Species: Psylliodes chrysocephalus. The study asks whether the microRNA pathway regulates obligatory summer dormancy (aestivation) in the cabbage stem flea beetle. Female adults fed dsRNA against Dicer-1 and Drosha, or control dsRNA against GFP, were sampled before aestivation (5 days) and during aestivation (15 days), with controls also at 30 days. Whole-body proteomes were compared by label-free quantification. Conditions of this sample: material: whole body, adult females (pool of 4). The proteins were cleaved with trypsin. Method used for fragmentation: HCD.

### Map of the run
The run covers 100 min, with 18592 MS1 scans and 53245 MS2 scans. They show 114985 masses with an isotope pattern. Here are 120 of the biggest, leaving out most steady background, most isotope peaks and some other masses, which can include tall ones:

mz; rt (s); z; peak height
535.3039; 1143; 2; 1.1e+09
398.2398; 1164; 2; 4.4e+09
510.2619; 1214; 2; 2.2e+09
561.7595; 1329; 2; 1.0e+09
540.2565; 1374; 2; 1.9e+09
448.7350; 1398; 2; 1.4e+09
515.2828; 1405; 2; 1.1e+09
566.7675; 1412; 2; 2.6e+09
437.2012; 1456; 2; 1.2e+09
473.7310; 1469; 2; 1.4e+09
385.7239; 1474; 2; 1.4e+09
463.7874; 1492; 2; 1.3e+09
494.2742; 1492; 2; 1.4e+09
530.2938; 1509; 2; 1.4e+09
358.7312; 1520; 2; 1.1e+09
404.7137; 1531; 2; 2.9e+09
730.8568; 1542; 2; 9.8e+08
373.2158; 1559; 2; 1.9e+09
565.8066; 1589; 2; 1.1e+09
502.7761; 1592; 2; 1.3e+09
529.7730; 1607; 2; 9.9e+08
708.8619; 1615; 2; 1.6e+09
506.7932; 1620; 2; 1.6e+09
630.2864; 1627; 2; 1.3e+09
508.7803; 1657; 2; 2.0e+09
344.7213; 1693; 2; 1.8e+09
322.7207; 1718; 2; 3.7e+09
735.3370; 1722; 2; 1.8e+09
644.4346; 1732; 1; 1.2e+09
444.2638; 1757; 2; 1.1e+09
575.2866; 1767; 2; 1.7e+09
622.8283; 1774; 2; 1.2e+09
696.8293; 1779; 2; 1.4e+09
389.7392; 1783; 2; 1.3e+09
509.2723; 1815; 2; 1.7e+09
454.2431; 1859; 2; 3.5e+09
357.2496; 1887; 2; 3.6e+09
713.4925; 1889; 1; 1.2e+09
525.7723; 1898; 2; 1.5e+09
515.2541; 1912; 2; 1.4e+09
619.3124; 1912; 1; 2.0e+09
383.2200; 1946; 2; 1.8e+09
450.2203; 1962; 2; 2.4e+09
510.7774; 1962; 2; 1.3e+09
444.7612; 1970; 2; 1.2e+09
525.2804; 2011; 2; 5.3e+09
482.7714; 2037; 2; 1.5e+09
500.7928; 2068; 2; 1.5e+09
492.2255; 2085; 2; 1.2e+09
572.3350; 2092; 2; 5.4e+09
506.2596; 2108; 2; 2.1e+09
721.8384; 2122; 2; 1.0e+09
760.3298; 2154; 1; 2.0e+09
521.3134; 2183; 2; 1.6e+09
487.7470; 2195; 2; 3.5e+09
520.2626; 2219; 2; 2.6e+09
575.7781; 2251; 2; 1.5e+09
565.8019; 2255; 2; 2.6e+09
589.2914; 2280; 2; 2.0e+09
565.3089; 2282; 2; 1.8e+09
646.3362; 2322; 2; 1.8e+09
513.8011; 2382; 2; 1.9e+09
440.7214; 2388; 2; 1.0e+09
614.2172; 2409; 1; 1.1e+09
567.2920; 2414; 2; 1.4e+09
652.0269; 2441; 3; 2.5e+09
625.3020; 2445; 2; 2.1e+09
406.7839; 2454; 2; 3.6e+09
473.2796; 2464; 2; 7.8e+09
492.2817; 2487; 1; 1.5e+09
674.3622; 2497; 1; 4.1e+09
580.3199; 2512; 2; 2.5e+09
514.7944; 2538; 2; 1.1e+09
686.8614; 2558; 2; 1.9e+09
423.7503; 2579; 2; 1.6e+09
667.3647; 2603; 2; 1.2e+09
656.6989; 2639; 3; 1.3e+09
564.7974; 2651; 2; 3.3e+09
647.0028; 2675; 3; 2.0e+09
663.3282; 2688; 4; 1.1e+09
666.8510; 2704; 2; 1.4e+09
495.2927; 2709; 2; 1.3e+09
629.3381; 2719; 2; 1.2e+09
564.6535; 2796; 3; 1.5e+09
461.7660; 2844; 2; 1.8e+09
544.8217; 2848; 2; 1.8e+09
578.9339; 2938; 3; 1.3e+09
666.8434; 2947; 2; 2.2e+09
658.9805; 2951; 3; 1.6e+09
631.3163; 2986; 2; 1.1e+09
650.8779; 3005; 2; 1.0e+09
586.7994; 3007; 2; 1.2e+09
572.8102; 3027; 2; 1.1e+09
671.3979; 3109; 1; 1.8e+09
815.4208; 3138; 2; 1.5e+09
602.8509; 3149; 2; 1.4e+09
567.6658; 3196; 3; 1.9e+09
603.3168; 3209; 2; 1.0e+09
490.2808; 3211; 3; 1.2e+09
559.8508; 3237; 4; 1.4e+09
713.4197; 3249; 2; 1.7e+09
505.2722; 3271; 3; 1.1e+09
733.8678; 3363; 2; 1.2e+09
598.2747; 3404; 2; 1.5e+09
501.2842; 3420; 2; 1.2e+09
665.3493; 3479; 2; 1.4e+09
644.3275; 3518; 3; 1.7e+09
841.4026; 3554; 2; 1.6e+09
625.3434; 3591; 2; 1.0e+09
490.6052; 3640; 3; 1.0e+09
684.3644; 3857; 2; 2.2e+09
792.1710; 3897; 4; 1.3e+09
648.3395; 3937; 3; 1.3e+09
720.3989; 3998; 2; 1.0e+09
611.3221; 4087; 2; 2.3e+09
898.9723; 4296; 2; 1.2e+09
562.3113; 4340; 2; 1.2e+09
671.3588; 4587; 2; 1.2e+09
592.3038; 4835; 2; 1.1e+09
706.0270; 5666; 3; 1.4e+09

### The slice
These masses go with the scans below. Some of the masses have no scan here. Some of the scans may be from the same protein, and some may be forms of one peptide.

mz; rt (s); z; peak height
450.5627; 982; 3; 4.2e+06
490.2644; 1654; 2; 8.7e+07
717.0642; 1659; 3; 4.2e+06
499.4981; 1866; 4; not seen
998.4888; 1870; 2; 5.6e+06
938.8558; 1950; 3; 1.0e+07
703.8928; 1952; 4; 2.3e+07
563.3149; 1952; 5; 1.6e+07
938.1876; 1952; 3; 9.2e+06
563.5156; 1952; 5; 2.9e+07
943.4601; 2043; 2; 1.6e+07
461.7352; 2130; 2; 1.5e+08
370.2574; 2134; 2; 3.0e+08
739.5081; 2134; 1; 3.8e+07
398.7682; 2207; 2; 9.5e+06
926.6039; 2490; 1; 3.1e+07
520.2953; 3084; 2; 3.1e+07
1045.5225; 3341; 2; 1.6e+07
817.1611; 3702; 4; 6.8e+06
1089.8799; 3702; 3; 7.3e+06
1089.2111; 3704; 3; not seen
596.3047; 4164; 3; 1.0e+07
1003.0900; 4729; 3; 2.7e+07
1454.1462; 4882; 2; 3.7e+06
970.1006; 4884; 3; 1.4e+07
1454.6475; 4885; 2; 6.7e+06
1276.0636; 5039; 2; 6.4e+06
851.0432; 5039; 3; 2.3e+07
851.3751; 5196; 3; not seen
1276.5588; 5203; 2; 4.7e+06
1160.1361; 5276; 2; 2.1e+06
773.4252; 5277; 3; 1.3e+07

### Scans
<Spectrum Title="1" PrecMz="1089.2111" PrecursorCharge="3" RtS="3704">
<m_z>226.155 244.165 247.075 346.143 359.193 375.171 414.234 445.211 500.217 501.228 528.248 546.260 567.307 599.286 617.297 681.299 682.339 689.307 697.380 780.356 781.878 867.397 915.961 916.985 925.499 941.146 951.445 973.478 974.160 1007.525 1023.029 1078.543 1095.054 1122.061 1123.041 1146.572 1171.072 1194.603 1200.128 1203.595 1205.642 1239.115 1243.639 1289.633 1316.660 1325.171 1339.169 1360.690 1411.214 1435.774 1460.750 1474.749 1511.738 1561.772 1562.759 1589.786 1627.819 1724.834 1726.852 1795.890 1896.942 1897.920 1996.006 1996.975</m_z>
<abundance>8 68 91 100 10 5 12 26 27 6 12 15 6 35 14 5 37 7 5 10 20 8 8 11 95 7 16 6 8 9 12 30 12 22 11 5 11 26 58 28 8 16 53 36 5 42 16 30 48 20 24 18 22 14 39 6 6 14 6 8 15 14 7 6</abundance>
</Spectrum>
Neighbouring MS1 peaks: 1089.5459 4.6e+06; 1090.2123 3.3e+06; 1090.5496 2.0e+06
Assignments:
- y2 +PK, 244.17
- y3 +D, 359.19
- y8, 925.50
- y11 +PGD, 1194.60
- y16 2+, 916.99
- y18 2+ +PD, 1023.03
- y20 2+ +GS, 1095.05
- y22 2+ +PL, 1200.13
- y23 2+ +S, 1243.64
- y24 2+ +Y, 1325.17
- y25 2+ +A, 1360.69
- y26 2+ +T, 1411.21
- y27 2+ +V, 1460.75
- b2 +DM, 247.08
- b3 +V, 346.14
- b4 +V, 445.21
- b5 +T, 546.26
- b6 +A, 617.30
- b7 +Y, 780.36
- b8 +S, 867.40
- b22 2+, 1171.07
- b28 2+, 1511.74
- y2-H2O, 226.16
- y24-NH3 2+, 1316.66
- b5-H2O, 528.25
- b6-H2O, 599.29
- internal PQLLDD, 682.34
Match: DMVVTAYSPLGSPDRPWAKPGDPQLLDDPK, probability 0.99

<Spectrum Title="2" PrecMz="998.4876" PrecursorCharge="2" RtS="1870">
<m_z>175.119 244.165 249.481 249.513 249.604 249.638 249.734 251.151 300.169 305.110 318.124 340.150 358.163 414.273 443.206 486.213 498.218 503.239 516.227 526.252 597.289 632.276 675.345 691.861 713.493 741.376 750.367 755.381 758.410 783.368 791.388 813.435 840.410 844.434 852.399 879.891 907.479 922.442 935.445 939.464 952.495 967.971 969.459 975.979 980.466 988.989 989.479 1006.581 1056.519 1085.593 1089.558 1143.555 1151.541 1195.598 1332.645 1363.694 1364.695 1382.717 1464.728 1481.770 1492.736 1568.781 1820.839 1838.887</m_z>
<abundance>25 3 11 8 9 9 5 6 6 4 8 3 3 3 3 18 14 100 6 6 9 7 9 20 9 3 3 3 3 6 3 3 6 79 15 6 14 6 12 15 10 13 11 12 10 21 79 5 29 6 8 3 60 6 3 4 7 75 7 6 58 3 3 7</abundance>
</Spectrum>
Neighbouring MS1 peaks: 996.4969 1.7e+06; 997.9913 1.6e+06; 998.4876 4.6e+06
Assignments:
- y1 +R, 175.12
- y4 +PAC[Carbamidomethyl], 503.24
- y5 +E, 632.28
- y7 +LV, 844.43
- y9 +PD, 1056.52
- y11 2+ +HR, 675.35
- y13 2+ +TM, 791.39
- b2 +LW, 300.17
- b6, 783.37
- b7 +R, 939.46
- b9 +PD, 1151.54
- b11 +LV, 1363.69
- b12 +E, 1492.74
- b15 +PAC[Carbamidomethyl], 1820.84
- y2-NH3, 318.12
- y4-NH3, 486.21
- y10-NH3, 1195.60
- y11-NH3, 1332.65
- b7-NH3, 922.44
- prec-H2O 2+, 988.99
- prec-NH3 2+, 989.48
- internal TMHR, 526.25
- b11 M+1, 1364.70
Match: LWNTMHRPDLVEPAC[Carbamidomethyl]R picked at isotope +1, probability 0.99

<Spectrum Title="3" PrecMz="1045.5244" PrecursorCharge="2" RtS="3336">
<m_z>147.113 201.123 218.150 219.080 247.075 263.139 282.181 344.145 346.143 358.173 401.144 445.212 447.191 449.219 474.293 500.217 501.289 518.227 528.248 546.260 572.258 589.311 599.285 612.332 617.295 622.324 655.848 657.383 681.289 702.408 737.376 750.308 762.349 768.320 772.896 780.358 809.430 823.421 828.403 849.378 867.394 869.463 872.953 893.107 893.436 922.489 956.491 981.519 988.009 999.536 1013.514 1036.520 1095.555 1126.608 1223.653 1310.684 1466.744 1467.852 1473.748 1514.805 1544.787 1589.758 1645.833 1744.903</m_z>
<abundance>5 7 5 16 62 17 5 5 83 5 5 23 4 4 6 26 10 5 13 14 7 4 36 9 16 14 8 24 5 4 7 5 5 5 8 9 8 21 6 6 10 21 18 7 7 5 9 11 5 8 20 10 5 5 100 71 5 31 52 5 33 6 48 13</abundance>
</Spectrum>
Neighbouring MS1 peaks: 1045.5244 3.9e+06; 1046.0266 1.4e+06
Compared with scan 1, the neutral mass is about 1175.58 Da lighter. The peaks in common include that scan's b2, b3, b4, b5, b6, b7 and b8. Moved by the same mass, divided by the ion's charge: that scan's y22 2+ to 612.33 (y11 2+ here), y23 2+ to 655.85 (y12 2+ here), y24 2+ to 737.38 (y13 2+ here), y25 2+ to 772.90 (y14 2+ here), y26 2+ to 823.42 (y15 2+ here).
Assignments:
- y1 +K, 147.11
- y2 +A, 218.15
- y5 +RPW, 657.38
- y7 +PD, 869.46
- y8 +S, 956.49
- y9 +G, 1013.51
- y10 +L, 1126.61
- y11 +P, 1223.65
- y11 2+, 612.33
- y12 +S, 1310.68
- y12 2+, 655.85
- y13 +Y, 1473.75
- y13 2+, 737.38
- y14 +A, 1544.79
- y14 2+, 772.90
- y15 +T, 1645.83
- y15 2+, 823.42
- y16 +V, 1744.90
- y16 2+, 872.95
- y17 2+ +V, 922.49
- y18 2+ +M, 988.01
- b2 +DM, 247.08
- b3 +V, 346.14
- b4 +V, 445.21
- b5 +T, 546.26
- b6 +A, 617.30
- b7 +Y, 780.36
- b8 +S, 867.39
- b15, 1589.76
- y2-NH3, 201.12
- b5-H2O, 528.25
- b6-H2O, 599.29
- b7-H2O, 762.35
- b8-H2O, 849.38
- a2, 219.08
- prec-H2O 2+, 1036.52
Match: DMVVTAYSPLGSPDRPWAK, probability 0.99

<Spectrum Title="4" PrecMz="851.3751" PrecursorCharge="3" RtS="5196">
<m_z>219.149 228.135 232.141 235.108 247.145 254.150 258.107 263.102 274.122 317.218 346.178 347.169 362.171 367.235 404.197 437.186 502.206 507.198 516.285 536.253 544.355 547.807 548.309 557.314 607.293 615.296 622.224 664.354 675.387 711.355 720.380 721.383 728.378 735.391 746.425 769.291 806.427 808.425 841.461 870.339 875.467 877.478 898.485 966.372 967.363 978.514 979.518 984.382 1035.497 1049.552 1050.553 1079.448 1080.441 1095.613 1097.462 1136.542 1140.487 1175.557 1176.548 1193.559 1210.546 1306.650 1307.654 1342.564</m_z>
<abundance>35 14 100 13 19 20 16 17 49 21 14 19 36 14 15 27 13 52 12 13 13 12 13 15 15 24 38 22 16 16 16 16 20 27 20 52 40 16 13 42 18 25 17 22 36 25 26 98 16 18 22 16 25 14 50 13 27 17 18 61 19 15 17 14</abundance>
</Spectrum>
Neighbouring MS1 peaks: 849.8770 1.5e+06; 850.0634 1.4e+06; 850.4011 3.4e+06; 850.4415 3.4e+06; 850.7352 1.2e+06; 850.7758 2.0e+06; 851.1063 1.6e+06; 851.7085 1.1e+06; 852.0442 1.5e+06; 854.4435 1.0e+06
Assignments:
- y2 +GR, 232.14
- y3 +N[Deamidated], 347.17
- y4 +C[Carbamidomethyl], 507.20
- y5 +D, 622.22
- y6 +F, 769.29
- y7 +T, 870.34
- y8 +N, 984.38
- y9 +L, 1097.46
- y10 +L, 1210.55
- b2 +VF, 247.15
- b3 +D, 362.17
- b10, 1140.49
- b12 +MA, 1342.56
- y8-H2O, 966.37
- y8-NH3, 967.36
- y9-H2O, 1079.45
- y9-NH3, 1080.44
- a2, 219.15
- internal LN, 228.14
- internal FS, 235.11
- internal FD, 263.10
Match: VFDFSLSNDDMALLNTFDC[Carbamidomethyl]N[Deamidated]GR, probability 0.99

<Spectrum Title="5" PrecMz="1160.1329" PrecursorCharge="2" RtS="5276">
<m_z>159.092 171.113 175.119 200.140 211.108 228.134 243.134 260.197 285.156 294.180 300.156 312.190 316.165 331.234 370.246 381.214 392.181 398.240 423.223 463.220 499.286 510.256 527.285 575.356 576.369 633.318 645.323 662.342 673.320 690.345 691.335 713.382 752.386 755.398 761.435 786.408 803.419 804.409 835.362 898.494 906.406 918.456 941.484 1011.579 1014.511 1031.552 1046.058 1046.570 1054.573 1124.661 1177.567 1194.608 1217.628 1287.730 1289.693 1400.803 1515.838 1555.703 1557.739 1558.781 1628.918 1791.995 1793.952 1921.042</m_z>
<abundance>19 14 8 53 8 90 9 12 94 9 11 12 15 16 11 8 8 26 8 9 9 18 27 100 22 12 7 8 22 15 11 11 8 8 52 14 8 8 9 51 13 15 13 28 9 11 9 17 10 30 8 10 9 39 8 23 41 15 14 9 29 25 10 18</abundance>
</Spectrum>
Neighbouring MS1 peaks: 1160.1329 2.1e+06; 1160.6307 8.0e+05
Assignments:
- y2 +LK, 260.20
- y3 +A, 331.23
- y5 +PF, 575.36
- y6 +W, 761.44
- y7 +H, 898.49
- y8 +I, 1011.58
- y9 +L, 1124.66
- y10 +Y, 1287.73
- y11 +L, 1400.80
- y12 +D, 1515.84
- y13 +L, 1628.92
- y14 +Y, 1792.00
- y15 +E, 1921.04
- b2 +NL, 228.13
- b3 +G, 285.16
- b4 +L, 398.24
- b5 +E, 527.29
- b6 +Y, 690.35
- b8 +LD, 918.46
- b10 +LY, 1194.61
- b2-NH3, 211.11
- b4-NH3, 381.21
- b5-NH3, 510.26
- b6-NH3, 673.32
- b7-NH3, 786.41
- b9-NH3, 1014.51
- a2, 200.14
- a4, 370.25
- a5, 499.29
- internal LG, 171.11
- internal LE, 243.13
- internal GLE, 300.16
- internal PFA, 316.17
- internal YLD, 392.18
- internal GLEY, 463.22
- imm(W), 159.09
Match: NLGLEYLDLYLIHWPFALK picked at isotope +1, probability 0.99

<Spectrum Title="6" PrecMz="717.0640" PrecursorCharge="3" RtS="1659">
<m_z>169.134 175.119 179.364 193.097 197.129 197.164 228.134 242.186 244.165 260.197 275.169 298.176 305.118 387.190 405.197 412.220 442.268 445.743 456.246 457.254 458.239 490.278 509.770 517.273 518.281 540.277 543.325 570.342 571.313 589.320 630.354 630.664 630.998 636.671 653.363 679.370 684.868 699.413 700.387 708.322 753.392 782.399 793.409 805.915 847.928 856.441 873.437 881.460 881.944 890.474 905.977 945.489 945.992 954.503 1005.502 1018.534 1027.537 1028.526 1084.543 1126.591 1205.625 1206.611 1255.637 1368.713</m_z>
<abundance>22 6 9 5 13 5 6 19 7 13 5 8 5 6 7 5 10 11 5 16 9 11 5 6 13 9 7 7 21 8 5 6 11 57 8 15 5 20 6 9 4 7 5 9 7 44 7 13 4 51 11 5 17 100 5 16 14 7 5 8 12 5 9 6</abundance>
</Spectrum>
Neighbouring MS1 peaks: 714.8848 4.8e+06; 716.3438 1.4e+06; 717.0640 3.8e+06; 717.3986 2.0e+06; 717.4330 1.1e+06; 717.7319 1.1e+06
Assignments:
- y2 +QK, 275.17
- y4 +NQ, 517.27
- y5 +L, 630.35
- y6 +Y, 793.41
- y7 +P, 890.47
- y7 2+, 445.74
- y8 +H, 1027.54
- y9 +V, 1126.59
- y10 +E, 1255.64
- y11 +I, 1368.71
- y11 2+, 684.87
- y13 2+ +NQ, 805.92
- y14 2+ +T, 856.44
- y15 2+ +V, 905.98
- y16 2+ +P, 954.50
- y16 3+, 636.67
- y17 2+ +K, 1018.53
- y17 3+, 679.37
- b2 +IK, 242.19
- y7-NH3, 873.44
- y14-NH3 2+, 847.93
- y16-H2O 2+, 945.49
- y16-NH3 2+, 945.99
- internal PV-CO, 169.13
- internal PV, 197.13
- internal LN, 228.13
- internal PVT, 298.18
- internal PVTN, 412.22
- internal PVTNQ, 540.28
- internal PVTNQI, 653.36
Match: IKPVTNQIEVHPYLNQQK, probability 0.99

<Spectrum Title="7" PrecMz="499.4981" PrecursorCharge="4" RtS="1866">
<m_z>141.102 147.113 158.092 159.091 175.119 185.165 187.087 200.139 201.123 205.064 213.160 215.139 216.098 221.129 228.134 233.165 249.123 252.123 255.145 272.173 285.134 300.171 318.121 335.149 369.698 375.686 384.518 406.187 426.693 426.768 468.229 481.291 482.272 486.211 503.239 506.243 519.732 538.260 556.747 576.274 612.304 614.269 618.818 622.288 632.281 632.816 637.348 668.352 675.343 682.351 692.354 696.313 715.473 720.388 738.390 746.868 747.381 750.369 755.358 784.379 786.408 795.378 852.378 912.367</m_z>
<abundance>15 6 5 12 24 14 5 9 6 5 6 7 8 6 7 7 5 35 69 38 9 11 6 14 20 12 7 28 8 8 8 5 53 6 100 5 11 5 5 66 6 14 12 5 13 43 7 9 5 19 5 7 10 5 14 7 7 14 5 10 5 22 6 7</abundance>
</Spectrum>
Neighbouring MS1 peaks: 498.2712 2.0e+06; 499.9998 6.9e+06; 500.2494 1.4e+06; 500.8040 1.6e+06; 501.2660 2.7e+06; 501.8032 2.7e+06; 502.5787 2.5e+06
Assignments:
- y1 +R, 175.12
- y2 +C[Carbamidomethyl], 335.15
- y3 +A, 406.19
- y4 +P, 503.24
- y4 2+, 252.12
- y5 +E, 632.28
- y11 2+, 675.34
- b2 +LW, 300.17
- b9 2+, 576.27
- b9 3+, 384.52
- b10 2+ +L, 632.82
- b11 2+ +V, 682.35
- b12 2+ +E, 746.87
- y1-NH3, 158.09
- y2-NH3, 318.12
- y4-NH3, 486.21
- y5-H2O, 614.27
- a2, 272.17
- internal LV-CO, 185.17
- internal LV, 213.16
- internal NT, 216.10
- internal RPDL, 482.27
- internal HRPD, 506.24
- imm(W), 159.09
Match: LWNTMHRPDLVEPAC[Carbamidomethyl]R, probability 0.99

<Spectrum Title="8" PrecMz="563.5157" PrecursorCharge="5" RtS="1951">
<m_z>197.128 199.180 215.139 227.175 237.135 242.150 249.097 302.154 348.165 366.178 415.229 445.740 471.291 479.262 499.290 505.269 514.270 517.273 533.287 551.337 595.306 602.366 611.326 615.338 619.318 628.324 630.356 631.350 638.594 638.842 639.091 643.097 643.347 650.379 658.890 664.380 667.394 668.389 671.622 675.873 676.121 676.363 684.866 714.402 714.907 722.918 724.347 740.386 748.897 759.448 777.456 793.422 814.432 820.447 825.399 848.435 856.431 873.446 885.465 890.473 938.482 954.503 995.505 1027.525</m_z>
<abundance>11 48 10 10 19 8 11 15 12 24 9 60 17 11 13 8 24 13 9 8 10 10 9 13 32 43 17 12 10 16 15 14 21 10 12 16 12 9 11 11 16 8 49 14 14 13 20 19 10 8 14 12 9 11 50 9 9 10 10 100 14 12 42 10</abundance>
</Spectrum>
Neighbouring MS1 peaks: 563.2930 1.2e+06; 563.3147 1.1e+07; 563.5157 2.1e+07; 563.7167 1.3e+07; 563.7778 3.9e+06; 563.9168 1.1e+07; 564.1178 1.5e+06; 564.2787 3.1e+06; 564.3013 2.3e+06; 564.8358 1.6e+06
Assignments:
- y4, 517.27
- y5 +L, 630.36
- y6 +Y, 793.42
- y7 +P, 890.47
- y7 2+, 445.74
- y8 +H, 1027.53
- y8 2+, 514.27
- y10 2+ +EV, 628.32
- y11 2+ +I, 684.87
- y12 2+ +Q, 748.90
- y16 2+, 954.50
- b2 +LL, 227.18
- b6, 664.38
- b7 +I, 777.46
- b10 2+ +KPV, 551.34
- b12 2+ +TN, 658.89
- b13 2+ +Q, 722.92
- y7-NH3, 873.45
- y10-H2O 2+, 619.32
- y12-NH3 2+, 740.39
- b7-H2O, 759.45
- b12-NH3 2+, 650.38
- b13-NH3 2+, 714.40
- a2, 199.18
- internal PV, 197.13
- internal TI, 215.14
- internal VH, 237.14
- internal LQ, 242.15
- internal EVH-H2O, 348.17
- internal EVH, 366.18
- internal IEVH, 479.26
- b13-NH3 2+ M+1, 714.91
Match: LLQHATIKPVTNQIEVHPYLNQQK picked at isotope +1, probability 0.99

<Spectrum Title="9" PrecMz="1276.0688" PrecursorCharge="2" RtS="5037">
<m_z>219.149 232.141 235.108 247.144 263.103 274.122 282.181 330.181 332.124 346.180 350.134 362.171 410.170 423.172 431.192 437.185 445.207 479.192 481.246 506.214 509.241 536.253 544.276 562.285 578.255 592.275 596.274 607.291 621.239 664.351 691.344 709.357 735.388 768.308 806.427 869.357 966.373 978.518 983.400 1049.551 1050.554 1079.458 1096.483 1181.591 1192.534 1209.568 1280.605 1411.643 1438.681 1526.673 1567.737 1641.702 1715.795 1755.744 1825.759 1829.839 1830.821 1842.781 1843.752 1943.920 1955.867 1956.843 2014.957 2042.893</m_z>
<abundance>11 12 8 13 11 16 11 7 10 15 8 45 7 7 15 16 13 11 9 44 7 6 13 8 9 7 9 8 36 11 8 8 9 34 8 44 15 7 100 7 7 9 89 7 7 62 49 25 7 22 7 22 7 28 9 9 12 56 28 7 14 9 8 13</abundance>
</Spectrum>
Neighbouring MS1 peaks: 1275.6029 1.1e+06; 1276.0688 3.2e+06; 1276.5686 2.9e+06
Compared with scan 4, the neutral mass is about 0.98 Da lighter. Shared peaks include that scan's b2, b3 and y2. Shifted by that mass: scan 4's y3 to 346.18, y4 to 506.21, y5 to 621.24, y6 to 768.31, y7 to 869.36.
Assignments:
- y2 +GR, 232.14
- y3 +N, 346.18
- y4 +C[Carbamidomethyl], 506.21
- y5 +D, 621.24
- y6 +F, 768.31
- y7 +T, 869.36
- y8 +N, 983.40
- y9 +L, 1096.48
- y10 +L, 1209.57
- y11 +A, 1280.61
- y12 +M, 1411.64
- y13 +D, 1526.67
- y14 +D, 1641.70
- y15 +N, 1755.74
- y16 +S, 1842.78
- y17 +L, 1955.87
- y18 +S, 2042.89
- b2 +VF, 247.14
- b3 +D, 362.17
- b4 +F, 509.24
- b5 +S, 596.27
- b6 +L, 709.36
- y8-NH3, 966.37
- y9-NH3, 1079.46
- y10-NH3, 1192.53
- y16-NH3, 1825.76
- b6-H2O, 691.34
- a2, 219.15
- a4, 481.25
- internal FS, 235.11
- internal FD, 263.10
- internal DFS-H2O, 332.12
- internal DFS, 350.13
- internal FDF, 410.17
Match: VFDFSLSNDDMALLNTFDC[Carbamidomethyl]NGR, probability 0.99
Another precursor seems to contribute: LC[Carbamidomethyl]YVALDFEQEMATAAASTSLEK [z=2] - b2 274.12, b3 437.19, b4 536.25, b5 607.29, y6 664.35, y7 735.39, y8 806.43, y11 1049.55

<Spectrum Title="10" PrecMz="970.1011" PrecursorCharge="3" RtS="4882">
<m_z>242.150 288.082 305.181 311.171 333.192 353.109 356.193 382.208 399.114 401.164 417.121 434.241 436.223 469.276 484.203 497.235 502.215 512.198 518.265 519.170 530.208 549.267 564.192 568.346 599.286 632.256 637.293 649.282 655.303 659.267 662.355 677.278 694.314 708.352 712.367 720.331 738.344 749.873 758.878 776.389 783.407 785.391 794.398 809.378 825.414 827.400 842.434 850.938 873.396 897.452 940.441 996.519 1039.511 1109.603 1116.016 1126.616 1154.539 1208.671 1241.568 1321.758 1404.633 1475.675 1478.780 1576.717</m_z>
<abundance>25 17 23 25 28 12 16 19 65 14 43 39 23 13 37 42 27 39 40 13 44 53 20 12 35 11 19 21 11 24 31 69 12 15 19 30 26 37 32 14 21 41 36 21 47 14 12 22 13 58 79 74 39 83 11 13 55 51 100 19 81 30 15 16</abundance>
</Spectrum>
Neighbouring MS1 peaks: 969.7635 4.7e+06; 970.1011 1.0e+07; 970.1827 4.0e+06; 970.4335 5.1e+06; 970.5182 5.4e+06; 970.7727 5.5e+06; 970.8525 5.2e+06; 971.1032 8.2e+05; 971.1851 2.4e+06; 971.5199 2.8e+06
Assignments:
- y2 +WK, 333.19
- y3 +T, 434.24
- y4 +D, 549.27
- y5 +L, 662.36
- y6 +Y, 825.41
- y7 +D, 940.44
- y8 +V, 1039.51
- y9 +D, 1154.54
- y10 +S, 1241.57
- y11 +Y, 1404.63
- y12 +A, 1475.68
- y12 2+, 738.34
- y13 +T, 1576.72
- y20 2+, 1116.02
- b4, 417.12
- b5 +I, 530.21
- b6 +F, 677.28
- b8 +PV, 873.40
- b4-H2O, 399.11
- b5-H2O, 512.20
- b6-H2O, 659.27
- a5, 502.22
- a6, 649.28
- internal DGD, 288.08
- internal PVN, 311.17
- internal PVNA, 382.21
- internal DGDI, 401.16
- internal PVNAD, 497.24
Match: EDGDIFPVNADGTTAYSDVDYLDTWK picked at isotope +1, probability 0.99

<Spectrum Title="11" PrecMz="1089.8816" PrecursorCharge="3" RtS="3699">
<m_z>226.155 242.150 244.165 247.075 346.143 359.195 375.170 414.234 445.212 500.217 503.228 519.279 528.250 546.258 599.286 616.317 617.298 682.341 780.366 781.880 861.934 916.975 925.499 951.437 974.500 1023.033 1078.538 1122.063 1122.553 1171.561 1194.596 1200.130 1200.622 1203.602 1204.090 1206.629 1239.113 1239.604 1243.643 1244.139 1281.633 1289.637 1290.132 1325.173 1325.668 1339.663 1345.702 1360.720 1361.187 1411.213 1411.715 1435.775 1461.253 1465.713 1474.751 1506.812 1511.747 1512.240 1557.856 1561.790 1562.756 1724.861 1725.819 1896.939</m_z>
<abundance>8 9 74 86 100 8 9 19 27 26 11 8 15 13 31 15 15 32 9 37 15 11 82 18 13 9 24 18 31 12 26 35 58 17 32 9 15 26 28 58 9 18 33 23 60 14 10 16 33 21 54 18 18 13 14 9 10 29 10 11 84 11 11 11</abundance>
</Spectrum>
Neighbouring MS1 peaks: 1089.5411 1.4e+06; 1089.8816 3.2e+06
Assignments:
- y2 +PK, 244.17
- y3 +D, 359.20
- y8, 925.50
- y11 +PGD, 1194.60
- y16 2+, 916.98
- y17 2+ +D, 974.50
- y18 2+ +P, 1023.03
- y22 2+, 1200.13
- y23 2+ +S, 1243.64
- y24 2+ +Y, 1325.17
- y26 2+ +TA, 1411.21
- b2 +DM, 247.08
- b3 +V, 346.14
- b4 +V, 445.21
- b5 +T, 546.26
- b6 +A, 617.30
- b7 +Y, 780.37
- b28 2+, 1511.75
- y2-H2O, 226.16
- y14-H2O, 1561.79
- y14-NH3, 1562.76
- b5-H2O, 528.25
- b6-H2O, 599.29
- internal QL, 242.15
- internal PQLLDD, 682.34
- y22 2+ M+1, 1200.62
- y23 2+ M+1, 1244.14
- y24 2+ M+1, 1325.67
- y26 2+ M+1, 1411.72
- b28 2+ M+1, 1512.24
Match: DMVVTAYSPLGSPDRPWAKPGDPQLLDDPK picked at isotope +2, probability 0.90

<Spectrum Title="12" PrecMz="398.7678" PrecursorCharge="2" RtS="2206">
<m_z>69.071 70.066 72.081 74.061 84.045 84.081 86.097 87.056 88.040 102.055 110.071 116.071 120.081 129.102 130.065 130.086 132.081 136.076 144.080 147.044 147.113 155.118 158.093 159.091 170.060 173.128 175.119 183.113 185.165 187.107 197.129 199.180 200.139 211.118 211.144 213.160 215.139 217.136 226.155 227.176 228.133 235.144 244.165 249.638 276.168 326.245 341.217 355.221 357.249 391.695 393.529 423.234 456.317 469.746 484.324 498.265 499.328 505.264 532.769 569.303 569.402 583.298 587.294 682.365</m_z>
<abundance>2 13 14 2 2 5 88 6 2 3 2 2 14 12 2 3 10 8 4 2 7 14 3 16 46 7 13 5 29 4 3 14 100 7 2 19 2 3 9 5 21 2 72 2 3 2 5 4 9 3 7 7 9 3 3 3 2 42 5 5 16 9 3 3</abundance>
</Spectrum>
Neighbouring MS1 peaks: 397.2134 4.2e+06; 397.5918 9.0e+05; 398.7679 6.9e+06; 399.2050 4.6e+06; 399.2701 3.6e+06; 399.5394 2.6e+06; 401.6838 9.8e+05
Assignments:
- y1 +K, 147.11
- y2 +P, 244.17
- y3 +I, 357.25
- y4 +V, 456.32
- y5 +I, 569.40
- b2 +[Carbamidomethyl]-GL, 228.13
- b3 +I, 341.22
- y1-H2O, 129.10
- y1-NH3, 130.09
- y2-H2O, 226.16
- a1, 87.06
- a2, 200.14
- internal IV-CO, 185.17
- internal LI-CO, 199.18
- internal IP, 211.14
- internal IV, 213.16
- internal LI, 227.18
- internal LIV, 326.25
- imm(P), 70.07
- imm(V), 72.08
- imm(K-NH3), 84.08
- imm(L/I), 86.10
Match: [Carbamidomethyl]-GLIVIPK, probability 0.70; else something else, probability 0.30

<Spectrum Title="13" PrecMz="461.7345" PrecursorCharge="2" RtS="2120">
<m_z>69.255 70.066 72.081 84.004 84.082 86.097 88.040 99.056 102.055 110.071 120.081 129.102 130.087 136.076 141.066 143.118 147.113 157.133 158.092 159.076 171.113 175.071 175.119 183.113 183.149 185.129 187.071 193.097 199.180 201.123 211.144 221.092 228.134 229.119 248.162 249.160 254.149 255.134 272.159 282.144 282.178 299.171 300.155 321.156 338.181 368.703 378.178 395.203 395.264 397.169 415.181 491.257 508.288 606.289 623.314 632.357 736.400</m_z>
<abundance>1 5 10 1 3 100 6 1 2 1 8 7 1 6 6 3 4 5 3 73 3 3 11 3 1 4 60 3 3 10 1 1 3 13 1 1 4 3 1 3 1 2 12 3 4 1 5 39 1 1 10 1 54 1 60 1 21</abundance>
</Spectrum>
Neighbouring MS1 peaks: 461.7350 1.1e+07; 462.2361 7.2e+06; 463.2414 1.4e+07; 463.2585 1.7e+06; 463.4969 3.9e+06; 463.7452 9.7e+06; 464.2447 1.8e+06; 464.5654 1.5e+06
Assignments:
- y1 +R, 175.12
- y2 +Y, 338.18
- y3 +G, 395.20
- y4 +I, 508.29
- y5 +D, 623.31
- y6 +L, 736.40
- y6 2+, 368.70
- b2 +DA, 187.07
- b3 +L, 300.16
- b4 +D, 415.18
- y1-NH3, 158.09
- y2-NH3, 321.16
- y3-NH3, 378.18
- y4-NH3, 491.26
- y5-NH3, 606.29
- b3-H2O, 282.14
- b4-H2O, 397.17
- a1, 88.04
- a2, 159.08
- a3, 272.16
- internal IG-CO, 143.12
- internal AL-CO, 157.13
- internal IG, 171.11
- internal AL, 185.13
- internal GY-CO, 193.10
- internal LD-CO, 201.12
- internal GY, 221.09
- internal LD, 229.12
- imm(L/I), 86.10
- imm(Y), 136.08
Match: DALDIGYR, probability 0.50; else DAIDIGYR, probability 0.50

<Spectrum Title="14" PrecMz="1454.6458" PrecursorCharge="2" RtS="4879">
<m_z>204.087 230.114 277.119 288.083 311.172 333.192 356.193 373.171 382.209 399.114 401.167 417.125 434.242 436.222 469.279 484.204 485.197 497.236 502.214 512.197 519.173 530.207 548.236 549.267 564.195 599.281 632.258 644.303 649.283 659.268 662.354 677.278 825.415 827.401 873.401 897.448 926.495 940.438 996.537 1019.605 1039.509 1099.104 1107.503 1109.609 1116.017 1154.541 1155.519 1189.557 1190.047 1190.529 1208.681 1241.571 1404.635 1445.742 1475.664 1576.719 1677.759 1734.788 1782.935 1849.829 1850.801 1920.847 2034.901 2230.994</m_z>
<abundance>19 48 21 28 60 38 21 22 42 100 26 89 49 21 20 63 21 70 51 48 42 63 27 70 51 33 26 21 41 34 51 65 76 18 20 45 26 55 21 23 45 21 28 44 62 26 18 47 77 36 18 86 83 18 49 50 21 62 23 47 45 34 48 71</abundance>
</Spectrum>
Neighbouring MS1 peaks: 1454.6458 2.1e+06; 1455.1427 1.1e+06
Assignments:
- y2 +WK, 333.19
- y3 +T, 434.24
- y4 +D, 549.27
- y5 +L, 662.35
- y6 +Y, 825.42
- y7 +D, 940.44
- y8 +V, 1039.51
- y9 +D, 1154.54
- y10 +S, 1241.57
- y11 +Y, 1404.64
- y12 +A, 1475.66
- y13 +T, 1576.72
- y14 +T, 1677.76
- y15 +G, 1734.79
- y16 +D, 1849.83
- y17 +A, 1920.85
- y18 +N, 2034.90
- y20 +PV, 2230.99
- y20 2+, 1116.02
- y21 2+ +F, 1189.56
- b4, 417.13
- b5 +I, 530.21
- b6 +F, 677.28
- b8 +PV, 873.40
- y20-NH3 2+, 1107.50
- b4-H2O, 399.11
- b5-H2O, 512.20
- b6-H2O, 659.27
- b18-H2O, 1850.80
- a5, 502.21
- a6, 649.28
- internal DGD, 288.08
- internal PVN, 311.17
- internal PVNA, 382.21
- internal DGDI, 401.17
- internal PVNAD, 497.24
Match: EDGDIFPVNADGTTAYSDVDYLDTWK picked at isotope +1, probability 0.99

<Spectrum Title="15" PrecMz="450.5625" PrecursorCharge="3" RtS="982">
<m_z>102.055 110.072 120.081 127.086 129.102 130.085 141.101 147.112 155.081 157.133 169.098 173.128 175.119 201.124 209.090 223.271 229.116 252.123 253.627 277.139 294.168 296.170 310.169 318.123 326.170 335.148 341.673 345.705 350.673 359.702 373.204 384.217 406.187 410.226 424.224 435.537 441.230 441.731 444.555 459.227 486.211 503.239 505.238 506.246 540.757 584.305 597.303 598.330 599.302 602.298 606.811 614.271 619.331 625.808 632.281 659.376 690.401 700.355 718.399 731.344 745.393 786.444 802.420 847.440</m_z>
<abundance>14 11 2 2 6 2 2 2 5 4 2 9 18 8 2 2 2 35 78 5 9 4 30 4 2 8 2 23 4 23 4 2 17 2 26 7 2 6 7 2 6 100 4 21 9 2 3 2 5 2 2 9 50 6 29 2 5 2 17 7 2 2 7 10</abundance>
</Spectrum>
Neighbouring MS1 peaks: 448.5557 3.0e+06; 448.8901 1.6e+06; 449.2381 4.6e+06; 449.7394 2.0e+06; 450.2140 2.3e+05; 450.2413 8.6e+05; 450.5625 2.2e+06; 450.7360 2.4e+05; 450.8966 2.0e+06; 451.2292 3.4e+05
Against scan 7, the neutral mass is about 645.30 Da lighter. Recurring here: that scan's y1, y2, y3, y4, y4 2+ and y5. Moved by the same mass, divided by the ion's charge: that scan's b9 2+ to 253.63 (b4 2+ here), b10 2+ to 310.17 (b5 2+ here), b11 2+ to 359.70 (b6 2+ here), b12 2+ to 424.22 (b7 2+ here).
Assignments:
- y1 +R, 175.12
- y2 +C[Carbamidomethyl], 335.15
- y3 +A, 406.19
- y4 +P, 503.24
- y4 2+, 252.12
- y5 +E, 632.28
- y6 +V, 731.34
- y10 2+, 606.81
- b2 +HR, 294.17
- b4 +PD, 506.25
- b4 2+, 253.63
- b5 +L, 619.33
- b5 2+, 310.17
- b6 +V, 718.40
- b6 2+, 359.70
- b7 +E, 847.44
- b7 2+, 424.22
- y2-NH3, 318.12
- y4-NH3, 486.21
- y5-H2O, 614.27
- b2-NH3, 277.14
- b5-NH3, 602.30
- a6, 690.40
- prec-H2O 3+, 444.56
- internal PA-CO, 141.10
- internal PA, 169.10
- internal DL-CO, 201.12
- internal DL, 229.12
- internal PDL, 326.17
- imm(E), 102.06
- imm(H), 110.07
Match: HRPDLVEPAC[Carbamidomethyl]R, probability 0.99

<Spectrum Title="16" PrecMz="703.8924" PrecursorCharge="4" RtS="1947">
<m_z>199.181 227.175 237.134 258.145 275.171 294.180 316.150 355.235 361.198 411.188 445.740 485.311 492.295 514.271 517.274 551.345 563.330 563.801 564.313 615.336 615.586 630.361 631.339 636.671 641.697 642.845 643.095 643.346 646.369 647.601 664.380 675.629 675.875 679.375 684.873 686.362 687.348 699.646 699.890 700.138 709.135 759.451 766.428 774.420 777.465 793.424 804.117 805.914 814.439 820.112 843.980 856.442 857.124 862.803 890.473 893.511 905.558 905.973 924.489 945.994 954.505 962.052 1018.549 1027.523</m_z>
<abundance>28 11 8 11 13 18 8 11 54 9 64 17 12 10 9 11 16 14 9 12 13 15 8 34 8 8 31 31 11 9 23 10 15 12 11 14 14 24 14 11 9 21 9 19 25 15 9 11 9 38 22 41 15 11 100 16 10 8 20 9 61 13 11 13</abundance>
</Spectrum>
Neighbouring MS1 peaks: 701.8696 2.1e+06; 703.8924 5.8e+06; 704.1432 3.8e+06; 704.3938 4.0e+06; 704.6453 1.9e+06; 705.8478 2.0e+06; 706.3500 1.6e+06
Relative to scan 6, the neutral mass is about 663.37 Da heavier. Recurring here: that scan's y11 2+, y13 2+, y14 2+, y15 2+, y16 2+, y16 3+, y17 2+ and y17 3+. Moved by the same mass: scan 6's b2 to 905.56 (b8 here).
Assignments:
- y2 +QK, 275.17
- y4 +NQ, 517.27
- y5 +L, 630.36
- y6 +Y, 793.42
- y7 +P, 890.47
- y7 2+, 445.74
- y8 +H, 1027.52
- y8 2+, 514.27
- y9 2+ +V, 563.80
- y11 2+ +IE, 684.87
- y13 2+ +NQ, 805.91
- y14 2+ +T, 856.44
- y15 2+ +V, 905.97
- y16 2+ +P, 954.51
- y16 3+, 636.67
- y17 2+ +K, 1018.55
- y17 3+, 679.38
- y20 3+ +ATI, 774.42
- y21 3+ +H, 820.11
- y21 4+, 615.34
- y22 3+ +Q, 862.80
- b2 +LL, 227.18
- b3 +Q, 355.24
- b4 +H, 492.30
- b5 +A, 563.33
- b6 +T, 664.38
- b7 +I, 777.47
- b8 +K, 905.56
- b10 2+ +PV, 551.35
- b15 2+, 843.98
- b16 2+ +V, 893.51
- b17 2+ +H, 962.05
- b17 3+, 641.70
- b21 3+, 804.12
- y2-NH3, 258.15
- y16-NH3 2+, 945.99
- b6-H2O, 646.37
- b7-H2O, 759.45
- a2, 199.18
- prec-NH3 4+, 699.65
- internal VH, 237.13
- y21 4+ M+1, 615.59
Match: LLQHATIKPVTNQIEVHPYLNQQK, probability 0.99

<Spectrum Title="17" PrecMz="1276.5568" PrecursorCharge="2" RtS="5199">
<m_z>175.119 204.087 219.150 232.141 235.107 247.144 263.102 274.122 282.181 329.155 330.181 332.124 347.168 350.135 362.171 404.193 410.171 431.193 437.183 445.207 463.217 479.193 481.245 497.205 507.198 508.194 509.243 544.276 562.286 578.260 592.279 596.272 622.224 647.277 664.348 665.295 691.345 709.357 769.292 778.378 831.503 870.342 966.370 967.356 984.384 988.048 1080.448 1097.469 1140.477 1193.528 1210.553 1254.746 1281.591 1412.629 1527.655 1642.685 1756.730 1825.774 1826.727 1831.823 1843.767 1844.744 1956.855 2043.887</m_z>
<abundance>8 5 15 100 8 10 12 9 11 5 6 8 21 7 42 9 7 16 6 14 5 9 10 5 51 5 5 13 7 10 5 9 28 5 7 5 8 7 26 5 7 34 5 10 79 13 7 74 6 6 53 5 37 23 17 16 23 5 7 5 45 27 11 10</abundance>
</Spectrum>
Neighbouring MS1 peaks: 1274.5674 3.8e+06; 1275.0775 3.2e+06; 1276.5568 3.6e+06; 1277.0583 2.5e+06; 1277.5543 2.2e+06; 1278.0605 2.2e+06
Same neutral mass as scan 4, at another charge and at about the same time. Recurring here: that scan's y3, y4, y5, y6, y7, y8, y9 and y10.
Assignments:
- y1 +R, 175.12
- y2 +G, 232.14
- y3 +N[Deamidated], 347.17
- y4 +C[Carbamidomethyl], 507.20
- y5 +D, 622.22
- y6 +F, 769.29
- y7 +T, 870.34
- y8 +N, 984.38
- y9 +L, 1097.47
- y10 +L, 1210.55
- y11 +A, 1281.59
- y12 +M, 1412.63
- y13 +D, 1527.66
- y14 +D, 1642.69
- y15 +N, 1756.73
- y16 +S, 1843.77
- y17 +L, 1956.86
- y18 +S, 2043.89
- b2 +VF, 247.14
- b3 +D, 362.17
- b4 +F, 509.24
- b5 +S, 596.27
- b6 +L, 709.36
- b10, 1140.48
- y3-H2O, 329.16
- y8-H2O, 966.37
- y8-NH3, 967.36
- y9-NH3, 1080.45
- y10-NH3, 1193.53
- y16-NH3, 1826.73
- b5-H2O, 578.26
- b6-H2O, 691.35
- b7-H2O, 778.38
- a2, 219.15
- a4, 481.25
- internal FS, 235.11
- internal FD, 263.10
- internal DFS-H2O, 332.12
- internal DFS, 350.14
- internal FDF, 410.17
- internal DMAL, 431.19
- internal DFSL, 463.22
- internal FDFS, 497.21
Match: VFDFSLSNDDMALLNTFDC[Carbamidomethyl]N[Deamidated]GR, probability 0.99

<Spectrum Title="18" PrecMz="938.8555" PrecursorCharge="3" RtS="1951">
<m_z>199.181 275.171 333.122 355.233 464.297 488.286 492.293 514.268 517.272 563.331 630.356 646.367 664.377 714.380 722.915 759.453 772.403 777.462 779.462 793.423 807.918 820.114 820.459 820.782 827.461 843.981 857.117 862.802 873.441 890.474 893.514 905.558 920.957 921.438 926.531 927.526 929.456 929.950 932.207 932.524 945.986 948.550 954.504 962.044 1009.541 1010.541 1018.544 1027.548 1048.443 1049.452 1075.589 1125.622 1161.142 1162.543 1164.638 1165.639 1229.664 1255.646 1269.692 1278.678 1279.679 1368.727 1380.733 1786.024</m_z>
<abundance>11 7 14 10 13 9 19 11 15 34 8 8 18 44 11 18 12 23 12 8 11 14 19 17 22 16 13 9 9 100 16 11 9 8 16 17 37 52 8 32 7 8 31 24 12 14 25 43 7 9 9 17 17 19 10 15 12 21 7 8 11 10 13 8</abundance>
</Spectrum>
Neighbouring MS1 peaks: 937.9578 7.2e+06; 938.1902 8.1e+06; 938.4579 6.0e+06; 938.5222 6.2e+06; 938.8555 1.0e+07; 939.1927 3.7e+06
Assignments:
- y2 +QK, 275.17
- y4 +NQ, 517.27
- y5 +L, 630.36
- y6 +Y, 793.42
- y7 +P, 890.47
- y8 2+ +H, 514.27
- y10 +EV, 1255.65
- y11 +I, 1368.73
- y16 2+, 954.50
- y17 2+ +K, 1018.54
- y19 2+ +TI, 1125.62
- y20 2+ +A, 1161.14
- y21 2+ +H, 1229.66
- y21 3+, 820.11
- y22 3+ +Q, 862.80
- b3 +LLQ, 355.23
- b4 +H, 492.29
- b5 +A, 563.33
- b6 +T, 664.38
- b7 +I, 777.46
- b8 +K, 905.56
- b13 2+, 722.92
- b14 2+ +I, 779.46
- b15 2+ +E, 843.98
- b16 +V, 1786.02
- b16 2+, 893.51
- b17 2+ +H, 962.04
- b22 2+, 1269.69
- y7-NH3, 873.44
- y16-NH3 2+, 945.99
- y17-H2O 2+, 1009.54
- b6-H2O, 646.37
- b7-H2O, 759.45
- a2, 199.18
- a4, 464.30
Match: LLQHATIKPVTNQIEVHPYLNQQK picked at isotope +2, probability 0.99

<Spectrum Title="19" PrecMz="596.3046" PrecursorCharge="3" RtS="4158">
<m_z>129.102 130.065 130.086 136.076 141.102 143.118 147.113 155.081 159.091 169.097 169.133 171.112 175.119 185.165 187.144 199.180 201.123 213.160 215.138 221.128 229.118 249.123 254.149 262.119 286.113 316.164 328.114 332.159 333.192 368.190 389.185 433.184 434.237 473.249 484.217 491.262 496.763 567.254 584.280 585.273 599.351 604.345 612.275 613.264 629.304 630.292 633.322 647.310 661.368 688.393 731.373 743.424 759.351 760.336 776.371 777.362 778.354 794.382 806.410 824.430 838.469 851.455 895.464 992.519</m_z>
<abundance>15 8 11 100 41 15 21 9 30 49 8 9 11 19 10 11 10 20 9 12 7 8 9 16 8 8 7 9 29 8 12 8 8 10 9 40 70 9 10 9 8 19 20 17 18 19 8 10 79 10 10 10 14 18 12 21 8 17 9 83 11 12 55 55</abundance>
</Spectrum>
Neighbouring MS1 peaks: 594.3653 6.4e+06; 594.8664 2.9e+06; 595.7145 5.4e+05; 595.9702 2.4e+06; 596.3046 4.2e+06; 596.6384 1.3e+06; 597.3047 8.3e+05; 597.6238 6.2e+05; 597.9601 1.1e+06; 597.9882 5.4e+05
Assignments:
- y1 +K, 147.11
- y2 +W, 333.19
- y3 +T, 434.24
- y4 +G, 491.26
- y5 +L, 604.35
- y6 +G, 661.37
- y7 +Y, 824.43
- y8 +A, 895.46
- y9 +P, 992.52
- y9 2+, 496.76
- b2 +FN, 262.12
- b4 +NG, 433.18
- b6 +LT, 647.31
- b7 +F, 794.38
- y1-H2O, 129.10
- y1-NH3, 130.09
- y2-NH3, 316.16
- y4-H2O, 473.25
- b6-H2O, 629.30
- b6-NH3, 630.29
- b7-H2O, 776.37
- b7-NH3, 777.36
- internal PA-CO, 141.10
- internal GL-CO, 143.12
- internal PA, 169.10
- internal GL, 171.11
- internal LT-CO, 187.14
- internal LT, 215.14
- internal TF-CO, 221.13
- internal TF, 249.12
- internal NNG, 286.11
- internal PAY, 332.16
- imm(Y), 136.08
- imm(W), 159.09
Match: FNNGLTFPAYGLGTWK picked at isotope +1, probability 0.99

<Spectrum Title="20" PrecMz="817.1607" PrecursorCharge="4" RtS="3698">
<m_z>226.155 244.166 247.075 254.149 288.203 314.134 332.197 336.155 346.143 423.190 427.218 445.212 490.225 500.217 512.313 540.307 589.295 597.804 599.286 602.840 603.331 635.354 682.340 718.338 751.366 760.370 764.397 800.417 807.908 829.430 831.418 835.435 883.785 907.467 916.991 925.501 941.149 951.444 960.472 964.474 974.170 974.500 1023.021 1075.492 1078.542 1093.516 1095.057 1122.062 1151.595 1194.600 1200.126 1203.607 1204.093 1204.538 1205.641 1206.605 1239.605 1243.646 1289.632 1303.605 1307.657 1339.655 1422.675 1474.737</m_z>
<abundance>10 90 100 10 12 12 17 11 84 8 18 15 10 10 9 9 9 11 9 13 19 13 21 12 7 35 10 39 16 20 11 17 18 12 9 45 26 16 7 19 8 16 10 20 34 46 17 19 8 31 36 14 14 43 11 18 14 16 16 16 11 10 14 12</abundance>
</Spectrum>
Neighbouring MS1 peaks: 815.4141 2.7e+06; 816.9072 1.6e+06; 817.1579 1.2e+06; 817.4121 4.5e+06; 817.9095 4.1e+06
Same neutral mass as scan 1, at another charge and at about the same time. Recurring here: scan 1's y2, y8, y11, y16 2+, y18 2+, y20 2+, y22 2+ and y23 2+.
Assignments:
- y2 +PK, 244.17
- y8, 925.50
- y11 +PGD, 1194.60
- y11 2+, 597.80
- y16 2+, 916.99
- y17 2+ +D, 974.50
- y18 2+ +P, 1023.02
- y20 2+ +GS, 1095.06
- y21 2+ +L, 1151.60
- y22 2+ +P, 1200.13
- y22 3+, 800.42
- y23 2+ +S, 1243.65
- y23 3+, 829.43
- y24 3+ +Y, 883.79
- y25 3+ +A, 907.47
- y26 3+ +T, 941.15
- y27 3+ +V, 974.17
- b2 +DM, 247.08
- b3 +V, 346.14
- b4 +V, 445.21
- y2-H2O, 226.16
- y11-NH3 2+, 589.30
- b6-H2O, 599.29
- internal TAY, 336.16
- internal TAYS, 423.19
- internal PQLLDD, 682.34
Match: DMVVTAYSPLGSPDRPWAKPGDPQLLDDPK, probability 0.99
Another precursor seems to contribute: LAFVEDELEVAEDR [z=2] - b3 332.20, y4 490.23, y6 718.34, y7 831.42, y9 1075.49, y10 1204.54, y11 1303.61

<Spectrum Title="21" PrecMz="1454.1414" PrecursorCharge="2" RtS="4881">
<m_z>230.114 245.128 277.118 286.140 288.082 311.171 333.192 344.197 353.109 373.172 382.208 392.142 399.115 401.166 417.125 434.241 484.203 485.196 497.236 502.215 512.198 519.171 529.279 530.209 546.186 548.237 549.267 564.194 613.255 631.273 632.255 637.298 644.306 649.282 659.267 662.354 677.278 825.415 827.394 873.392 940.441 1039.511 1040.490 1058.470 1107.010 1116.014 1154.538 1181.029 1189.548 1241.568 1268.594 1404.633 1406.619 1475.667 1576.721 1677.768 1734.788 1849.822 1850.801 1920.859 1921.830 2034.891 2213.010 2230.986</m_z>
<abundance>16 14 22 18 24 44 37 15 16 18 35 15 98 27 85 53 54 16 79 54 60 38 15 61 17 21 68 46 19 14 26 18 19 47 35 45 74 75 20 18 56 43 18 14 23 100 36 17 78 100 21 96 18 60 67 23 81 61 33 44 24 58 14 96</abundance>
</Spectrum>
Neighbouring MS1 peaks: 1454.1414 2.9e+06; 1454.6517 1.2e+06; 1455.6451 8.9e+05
Assignments:
- y2 +WK, 333.19
- y3 +T, 434.24
- y4 +D, 549.27
- y5 +L, 662.35
- y6 +Y, 825.42
- y7 +D, 940.44
- y8 +V, 1039.51
- y9 +D, 1154.54
- y10 +S, 1241.57
- y11 +Y, 1404.63
- y12 +A, 1475.67
- y13 +T, 1576.72
- y14 +T, 1677.77
- y15 +G, 1734.79
- y16 +D, 1849.82
- y17 +A, 1920.86
- y18 +N, 2034.89
- y20 2+ +PV, 1116.01
- y21 2+ +F, 1189.55
- b4, 417.13
- b5 +I, 530.21
- b6 +F, 677.28
- b8 +PV, 873.39
- b10 +NA, 1058.47
- y20-H2O, 2213.01
- y20-H2O 2+, 1107.01
- y21-NH3 2+, 1181.03
- b4-H2O, 399.12
- b5-H2O, 512.20
- b6-H2O, 659.27
- a5, 502.22
- a6, 649.28
- internal FP, 245.13
- internal GDI, 286.14
- internal DGD, 288.08
- internal PVN, 311.17
- internal FPV, 344.20
- internal PVNA, 382.21
- internal DGDI, 401.17
- internal PVNAD, 497.24
Match: EDGDIFPVNADGTTAYSDVDYLDTWK, probability 0.99

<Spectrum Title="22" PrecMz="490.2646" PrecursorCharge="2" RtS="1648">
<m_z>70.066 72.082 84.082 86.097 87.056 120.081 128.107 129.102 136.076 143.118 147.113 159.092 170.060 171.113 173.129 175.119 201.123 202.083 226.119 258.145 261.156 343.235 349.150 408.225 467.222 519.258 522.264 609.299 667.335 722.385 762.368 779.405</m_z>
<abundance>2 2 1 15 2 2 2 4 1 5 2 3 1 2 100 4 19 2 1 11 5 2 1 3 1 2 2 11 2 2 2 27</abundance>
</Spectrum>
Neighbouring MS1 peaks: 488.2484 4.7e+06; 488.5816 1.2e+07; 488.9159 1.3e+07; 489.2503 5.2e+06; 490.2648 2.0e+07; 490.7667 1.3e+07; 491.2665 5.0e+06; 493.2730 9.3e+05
Assignments:
- y1 +K, 147.11
- y2 +N, 261.16
- y3 +F, 408.23
- y4 +N, 522.26
- y5 +S, 609.30
- y6 +I, 722.39
- y7 +G, 779.41
- b2 +SI, 201.12
- b3 +G, 258.15
- y1-H2O, 129.10
- a2, 173.13
- internal IG-CO, 143.12
- internal IG, 171.11
- internal SN, 202.08
- internal SNF, 349.15
- imm(K-NH3), 84.08
- imm(L/I), 86.10
- imm(N), 87.06
- imm(F), 120.08
Match: SIGISNFNK, probability 0.50; else SIGLSNFNK, probability 0.50

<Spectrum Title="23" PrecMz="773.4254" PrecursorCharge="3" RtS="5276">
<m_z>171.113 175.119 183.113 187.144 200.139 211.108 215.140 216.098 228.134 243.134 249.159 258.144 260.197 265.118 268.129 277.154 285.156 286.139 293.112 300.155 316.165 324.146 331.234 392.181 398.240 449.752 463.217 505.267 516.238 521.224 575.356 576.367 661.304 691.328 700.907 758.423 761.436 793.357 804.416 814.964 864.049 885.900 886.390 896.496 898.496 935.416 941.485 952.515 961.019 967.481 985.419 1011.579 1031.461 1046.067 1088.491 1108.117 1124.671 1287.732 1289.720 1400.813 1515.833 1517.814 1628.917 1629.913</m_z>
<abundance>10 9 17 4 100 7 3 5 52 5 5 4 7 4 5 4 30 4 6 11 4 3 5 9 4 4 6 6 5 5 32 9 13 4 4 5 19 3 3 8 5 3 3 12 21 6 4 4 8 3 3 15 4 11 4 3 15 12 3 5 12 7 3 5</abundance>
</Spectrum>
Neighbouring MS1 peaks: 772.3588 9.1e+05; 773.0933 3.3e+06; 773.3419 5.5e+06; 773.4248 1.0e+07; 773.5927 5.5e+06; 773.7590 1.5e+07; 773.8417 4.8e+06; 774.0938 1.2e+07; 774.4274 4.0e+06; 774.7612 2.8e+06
Assignments:
- y2 +LK, 260.20
- y3 +A, 331.23
- y5 +PF, 575.36
- y6 +W, 761.44
- y7 +H, 898.50
- y7 2+, 449.75
- y8 +I, 1011.58
- y9 +L, 1124.67
- y10 +Y, 1287.73
- y11 +L, 1400.81
- y11 2+, 700.91
- y12 +D, 1515.83
- y12 2+, 758.42
- y13 +L, 1628.92
- y13 2+, 814.96
- y14 2+ +Y, 896.50
- y15 2+ +E, 961.02
- y17 2+ +GL, 1046.07
- b2 +NL, 228.13
- b3 +G, 285.16
- b4 +L, 398.24
- b2-NH3, 211.11
- b3-NH3, 268.13
- a2, 200.14
- internal LG, 171.11
- internal LE-CO, 215.14
- internal LE, 243.13
- internal YL-CO, 249.16
- internal EY-CO, 265.12
- internal YL, 277.15
- internal EY, 293.11
- internal GLE, 300.16
- internal PFA, 316.17
- internal HW, 324.15
- internal YLD, 392.18
- internal GLEY, 463.22
- internal YLDL, 505.27
- internal EYLD, 521.22
- y13 M+1, 1629.91
Match: NLGLEYLDLYLIHWPFALK, probability 0.99

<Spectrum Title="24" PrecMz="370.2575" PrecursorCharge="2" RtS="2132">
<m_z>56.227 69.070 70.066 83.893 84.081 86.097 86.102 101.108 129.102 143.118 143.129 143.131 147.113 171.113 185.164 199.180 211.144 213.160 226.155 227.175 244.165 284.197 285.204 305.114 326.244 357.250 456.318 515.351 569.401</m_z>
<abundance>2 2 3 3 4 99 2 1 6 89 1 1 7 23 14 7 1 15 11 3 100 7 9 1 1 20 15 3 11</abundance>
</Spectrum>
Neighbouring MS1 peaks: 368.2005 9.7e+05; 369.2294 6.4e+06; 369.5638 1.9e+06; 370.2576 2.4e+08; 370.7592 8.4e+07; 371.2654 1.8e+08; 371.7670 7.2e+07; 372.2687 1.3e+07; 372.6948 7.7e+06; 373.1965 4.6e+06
Assignments:
- y1 +K, 147.11
- y2 +P, 244.17
- y3 +I, 357.25
- y4 +V, 456.32
- y5 +I, 569.40
- y5 2+, 285.20
- b2 +GL, 171.11
- b3 +I, 284.20
- y1-H2O, 129.10
- y2-H2O, 226.16
- a2, 143.12
- internal IV-CO, 185.16
- internal LI-CO, 199.18
- internal IP, 211.14
- internal IV, 213.16
- internal LI, 227.18
- internal LIV, 326.24
- imm(P), 70.07
- imm(K-NH3), 84.08
- imm(L/I), 86.10
- imm(K), 101.11
Match: GLIVIPK, probability 0.95

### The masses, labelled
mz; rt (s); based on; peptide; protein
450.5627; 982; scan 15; HRPDLVEPAC[Carbamidomethyl]R; NADP-dependent oxidoreductase domain-containing protein (A0A9P0CJZ4)
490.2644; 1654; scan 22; SIGISNFNK (I or L uncertain); NADP-dependent oxidoreductase domain-containing protein (A0A9P0CJZ4)
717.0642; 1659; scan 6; IKPVTNQIEVHPYLNQQK; NADP-dependent oxidoreductase domain-containing protein (A0A9P0CJZ4)
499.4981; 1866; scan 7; LWNTMHRPDLVEPAC[Carbamidomethyl]R; NADP-dependent oxidoreductase domain-containing protein (A0A9P0CJZ4)
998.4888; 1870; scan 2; LWNTMHRPDLVEPAC[Carbamidomethyl]R picked at isotope +1; NADP-dependent oxidoreductase domain-containing protein (A0A9P0CJZ4)
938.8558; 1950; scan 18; LLQHATIKPVTNQIEVHPYLNQQK picked at isotope +2; NADP-dependent oxidoreductase domain-containing protein (A0A9P0CJZ4)
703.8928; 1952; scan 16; LLQHATIKPVTNQIEVHPYLNQQK; NADP-dependent oxidoreductase domain-containing protein (A0A9P0CJZ4)
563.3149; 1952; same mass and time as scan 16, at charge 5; LLQHATIKPVTNQIEVHPYLNQQK; NADP-dependent oxidoreductase domain-containing protein (A0A9P0CJZ4)
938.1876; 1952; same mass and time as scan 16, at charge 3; LLQHATIKPVTNQIEVHPYLNQQK; NADP-dependent oxidoreductase domain-containing protein (A0A9P0CJZ4)
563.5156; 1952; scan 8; LLQHATIKPVTNQIEVHPYLNQQK picked at isotope +1; NADP-dependent oxidoreductase domain-containing protein (A0A9P0CJZ4)
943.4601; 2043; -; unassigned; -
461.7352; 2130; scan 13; DALDIGYR (I or L uncertain); NADP-dependent oxidoreductase domain-containing protein (A0A9P0CJZ4)
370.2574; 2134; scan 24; GLIVIPK; NADP-dependent oxidoreductase domain-containing protein (A0A9P0CJZ4)
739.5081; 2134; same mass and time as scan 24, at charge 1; GLIVIPK; NADP-dependent oxidoreductase domain-containing protein (A0A9P0CJZ4)
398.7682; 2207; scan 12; [Carbamidomethyl]-GLIVIPK (uncertain); NADP-dependent oxidoreductase domain-containing protein (A0A9P0CJZ4), if the peptide is right
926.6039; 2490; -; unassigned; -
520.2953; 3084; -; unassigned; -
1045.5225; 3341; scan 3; DMVVTAYSPLGSPDRPWAK; NADP-dependent oxidoreductase domain-containing protein (A0A9P0CJZ4)
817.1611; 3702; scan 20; DMVVTAYSPLGSPDRPWAKPGDPQLLDDPK; NADP-dependent oxidoreductase domain-containing protein (A0A9P0CJZ4)
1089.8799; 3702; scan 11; DMVVTAYSPLGSPDRPWAKPGDPQLLDDPK picked at isotope +2; NADP-dependent oxidoreductase domain-containing protein (A0A9P0CJZ4)
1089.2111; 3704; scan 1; DMVVTAYSPLGSPDRPWAKPGDPQLLDDPK; NADP-dependent oxidoreductase domain-containing protein (A0A9P0CJZ4)
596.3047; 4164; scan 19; FNNGLTFPAYGLGTWK picked at isotope +1; NADP-dependent oxidoreductase domain-containing protein (A0A9P0CJZ4)
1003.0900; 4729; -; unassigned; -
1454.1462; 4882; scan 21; EDGDIFPVNADGTTAYSDVDYLDTWK; NADP-dependent oxidoreductase domain-containing protein (A0A9P0CJZ4)
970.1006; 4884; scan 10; EDGDIFPVNADGTTAYSDVDYLDTWK picked at isotope +1; NADP-dependent oxidoreductase domain-containing protein (A0A9P0CJZ4)
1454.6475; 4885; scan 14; EDGDIFPVNADGTTAYSDVDYLDTWK picked at isotope +1; NADP-dependent oxidoreductase domain-containing protein (A0A9P0CJZ4)
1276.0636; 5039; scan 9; VFDFSLSNDDMALLNTFDC[Carbamidomethyl]NGR; NADP-dependent oxidoreductase domain-containing protein (A0A9P0CJZ4)
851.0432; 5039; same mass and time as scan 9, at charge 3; VFDFSLSNDDMALLNTFDC[Carbamidomethyl]NGR; NADP-dependent oxidoreductase domain-containing protein (A0A9P0CJZ4)
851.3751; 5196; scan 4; VFDFSLSNDDMALLNTFDC[Carbamidomethyl]N[Deamidated]GR; NADP-dependent oxidoreductase domain-containing protein (A0A9P0CJZ4)
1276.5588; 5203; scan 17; VFDFSLSNDDMALLNTFDC[Carbamidomethyl]N[Deamidated]GR; NADP-dependent oxidoreductase domain-containing protein (A0A9P0CJZ4)
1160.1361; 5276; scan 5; NLGLEYLDLYLIHWPFALK picked at isotope +1; NADP-dependent oxidoreductase domain-containing protein (A0A9P0CJZ4)
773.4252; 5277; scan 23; NLGLEYLDLYLIHWPFALK; NADP-dependent oxidoreductase domain-containing protein (A0A9P0CJZ4)

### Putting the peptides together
- Scans 1, 2, 3, 4, 5, 6, 7, 8, 9, 10, 11, 13, 14, 15, 16, 17, 18, 19, 20, 21, 22, 23 and 24: 13 peptides of NADP-dependent oxidoreductase domain-containing protein (PSYICH_LOCUS6027, A0A9P0CJZ4). These scans cover residues 9-24, 36-43, 81-96, 101-145, 158-166, 172-195, 204-233, 257-263 and 276-297 of its 317 residues. Scan 12 may belong here too.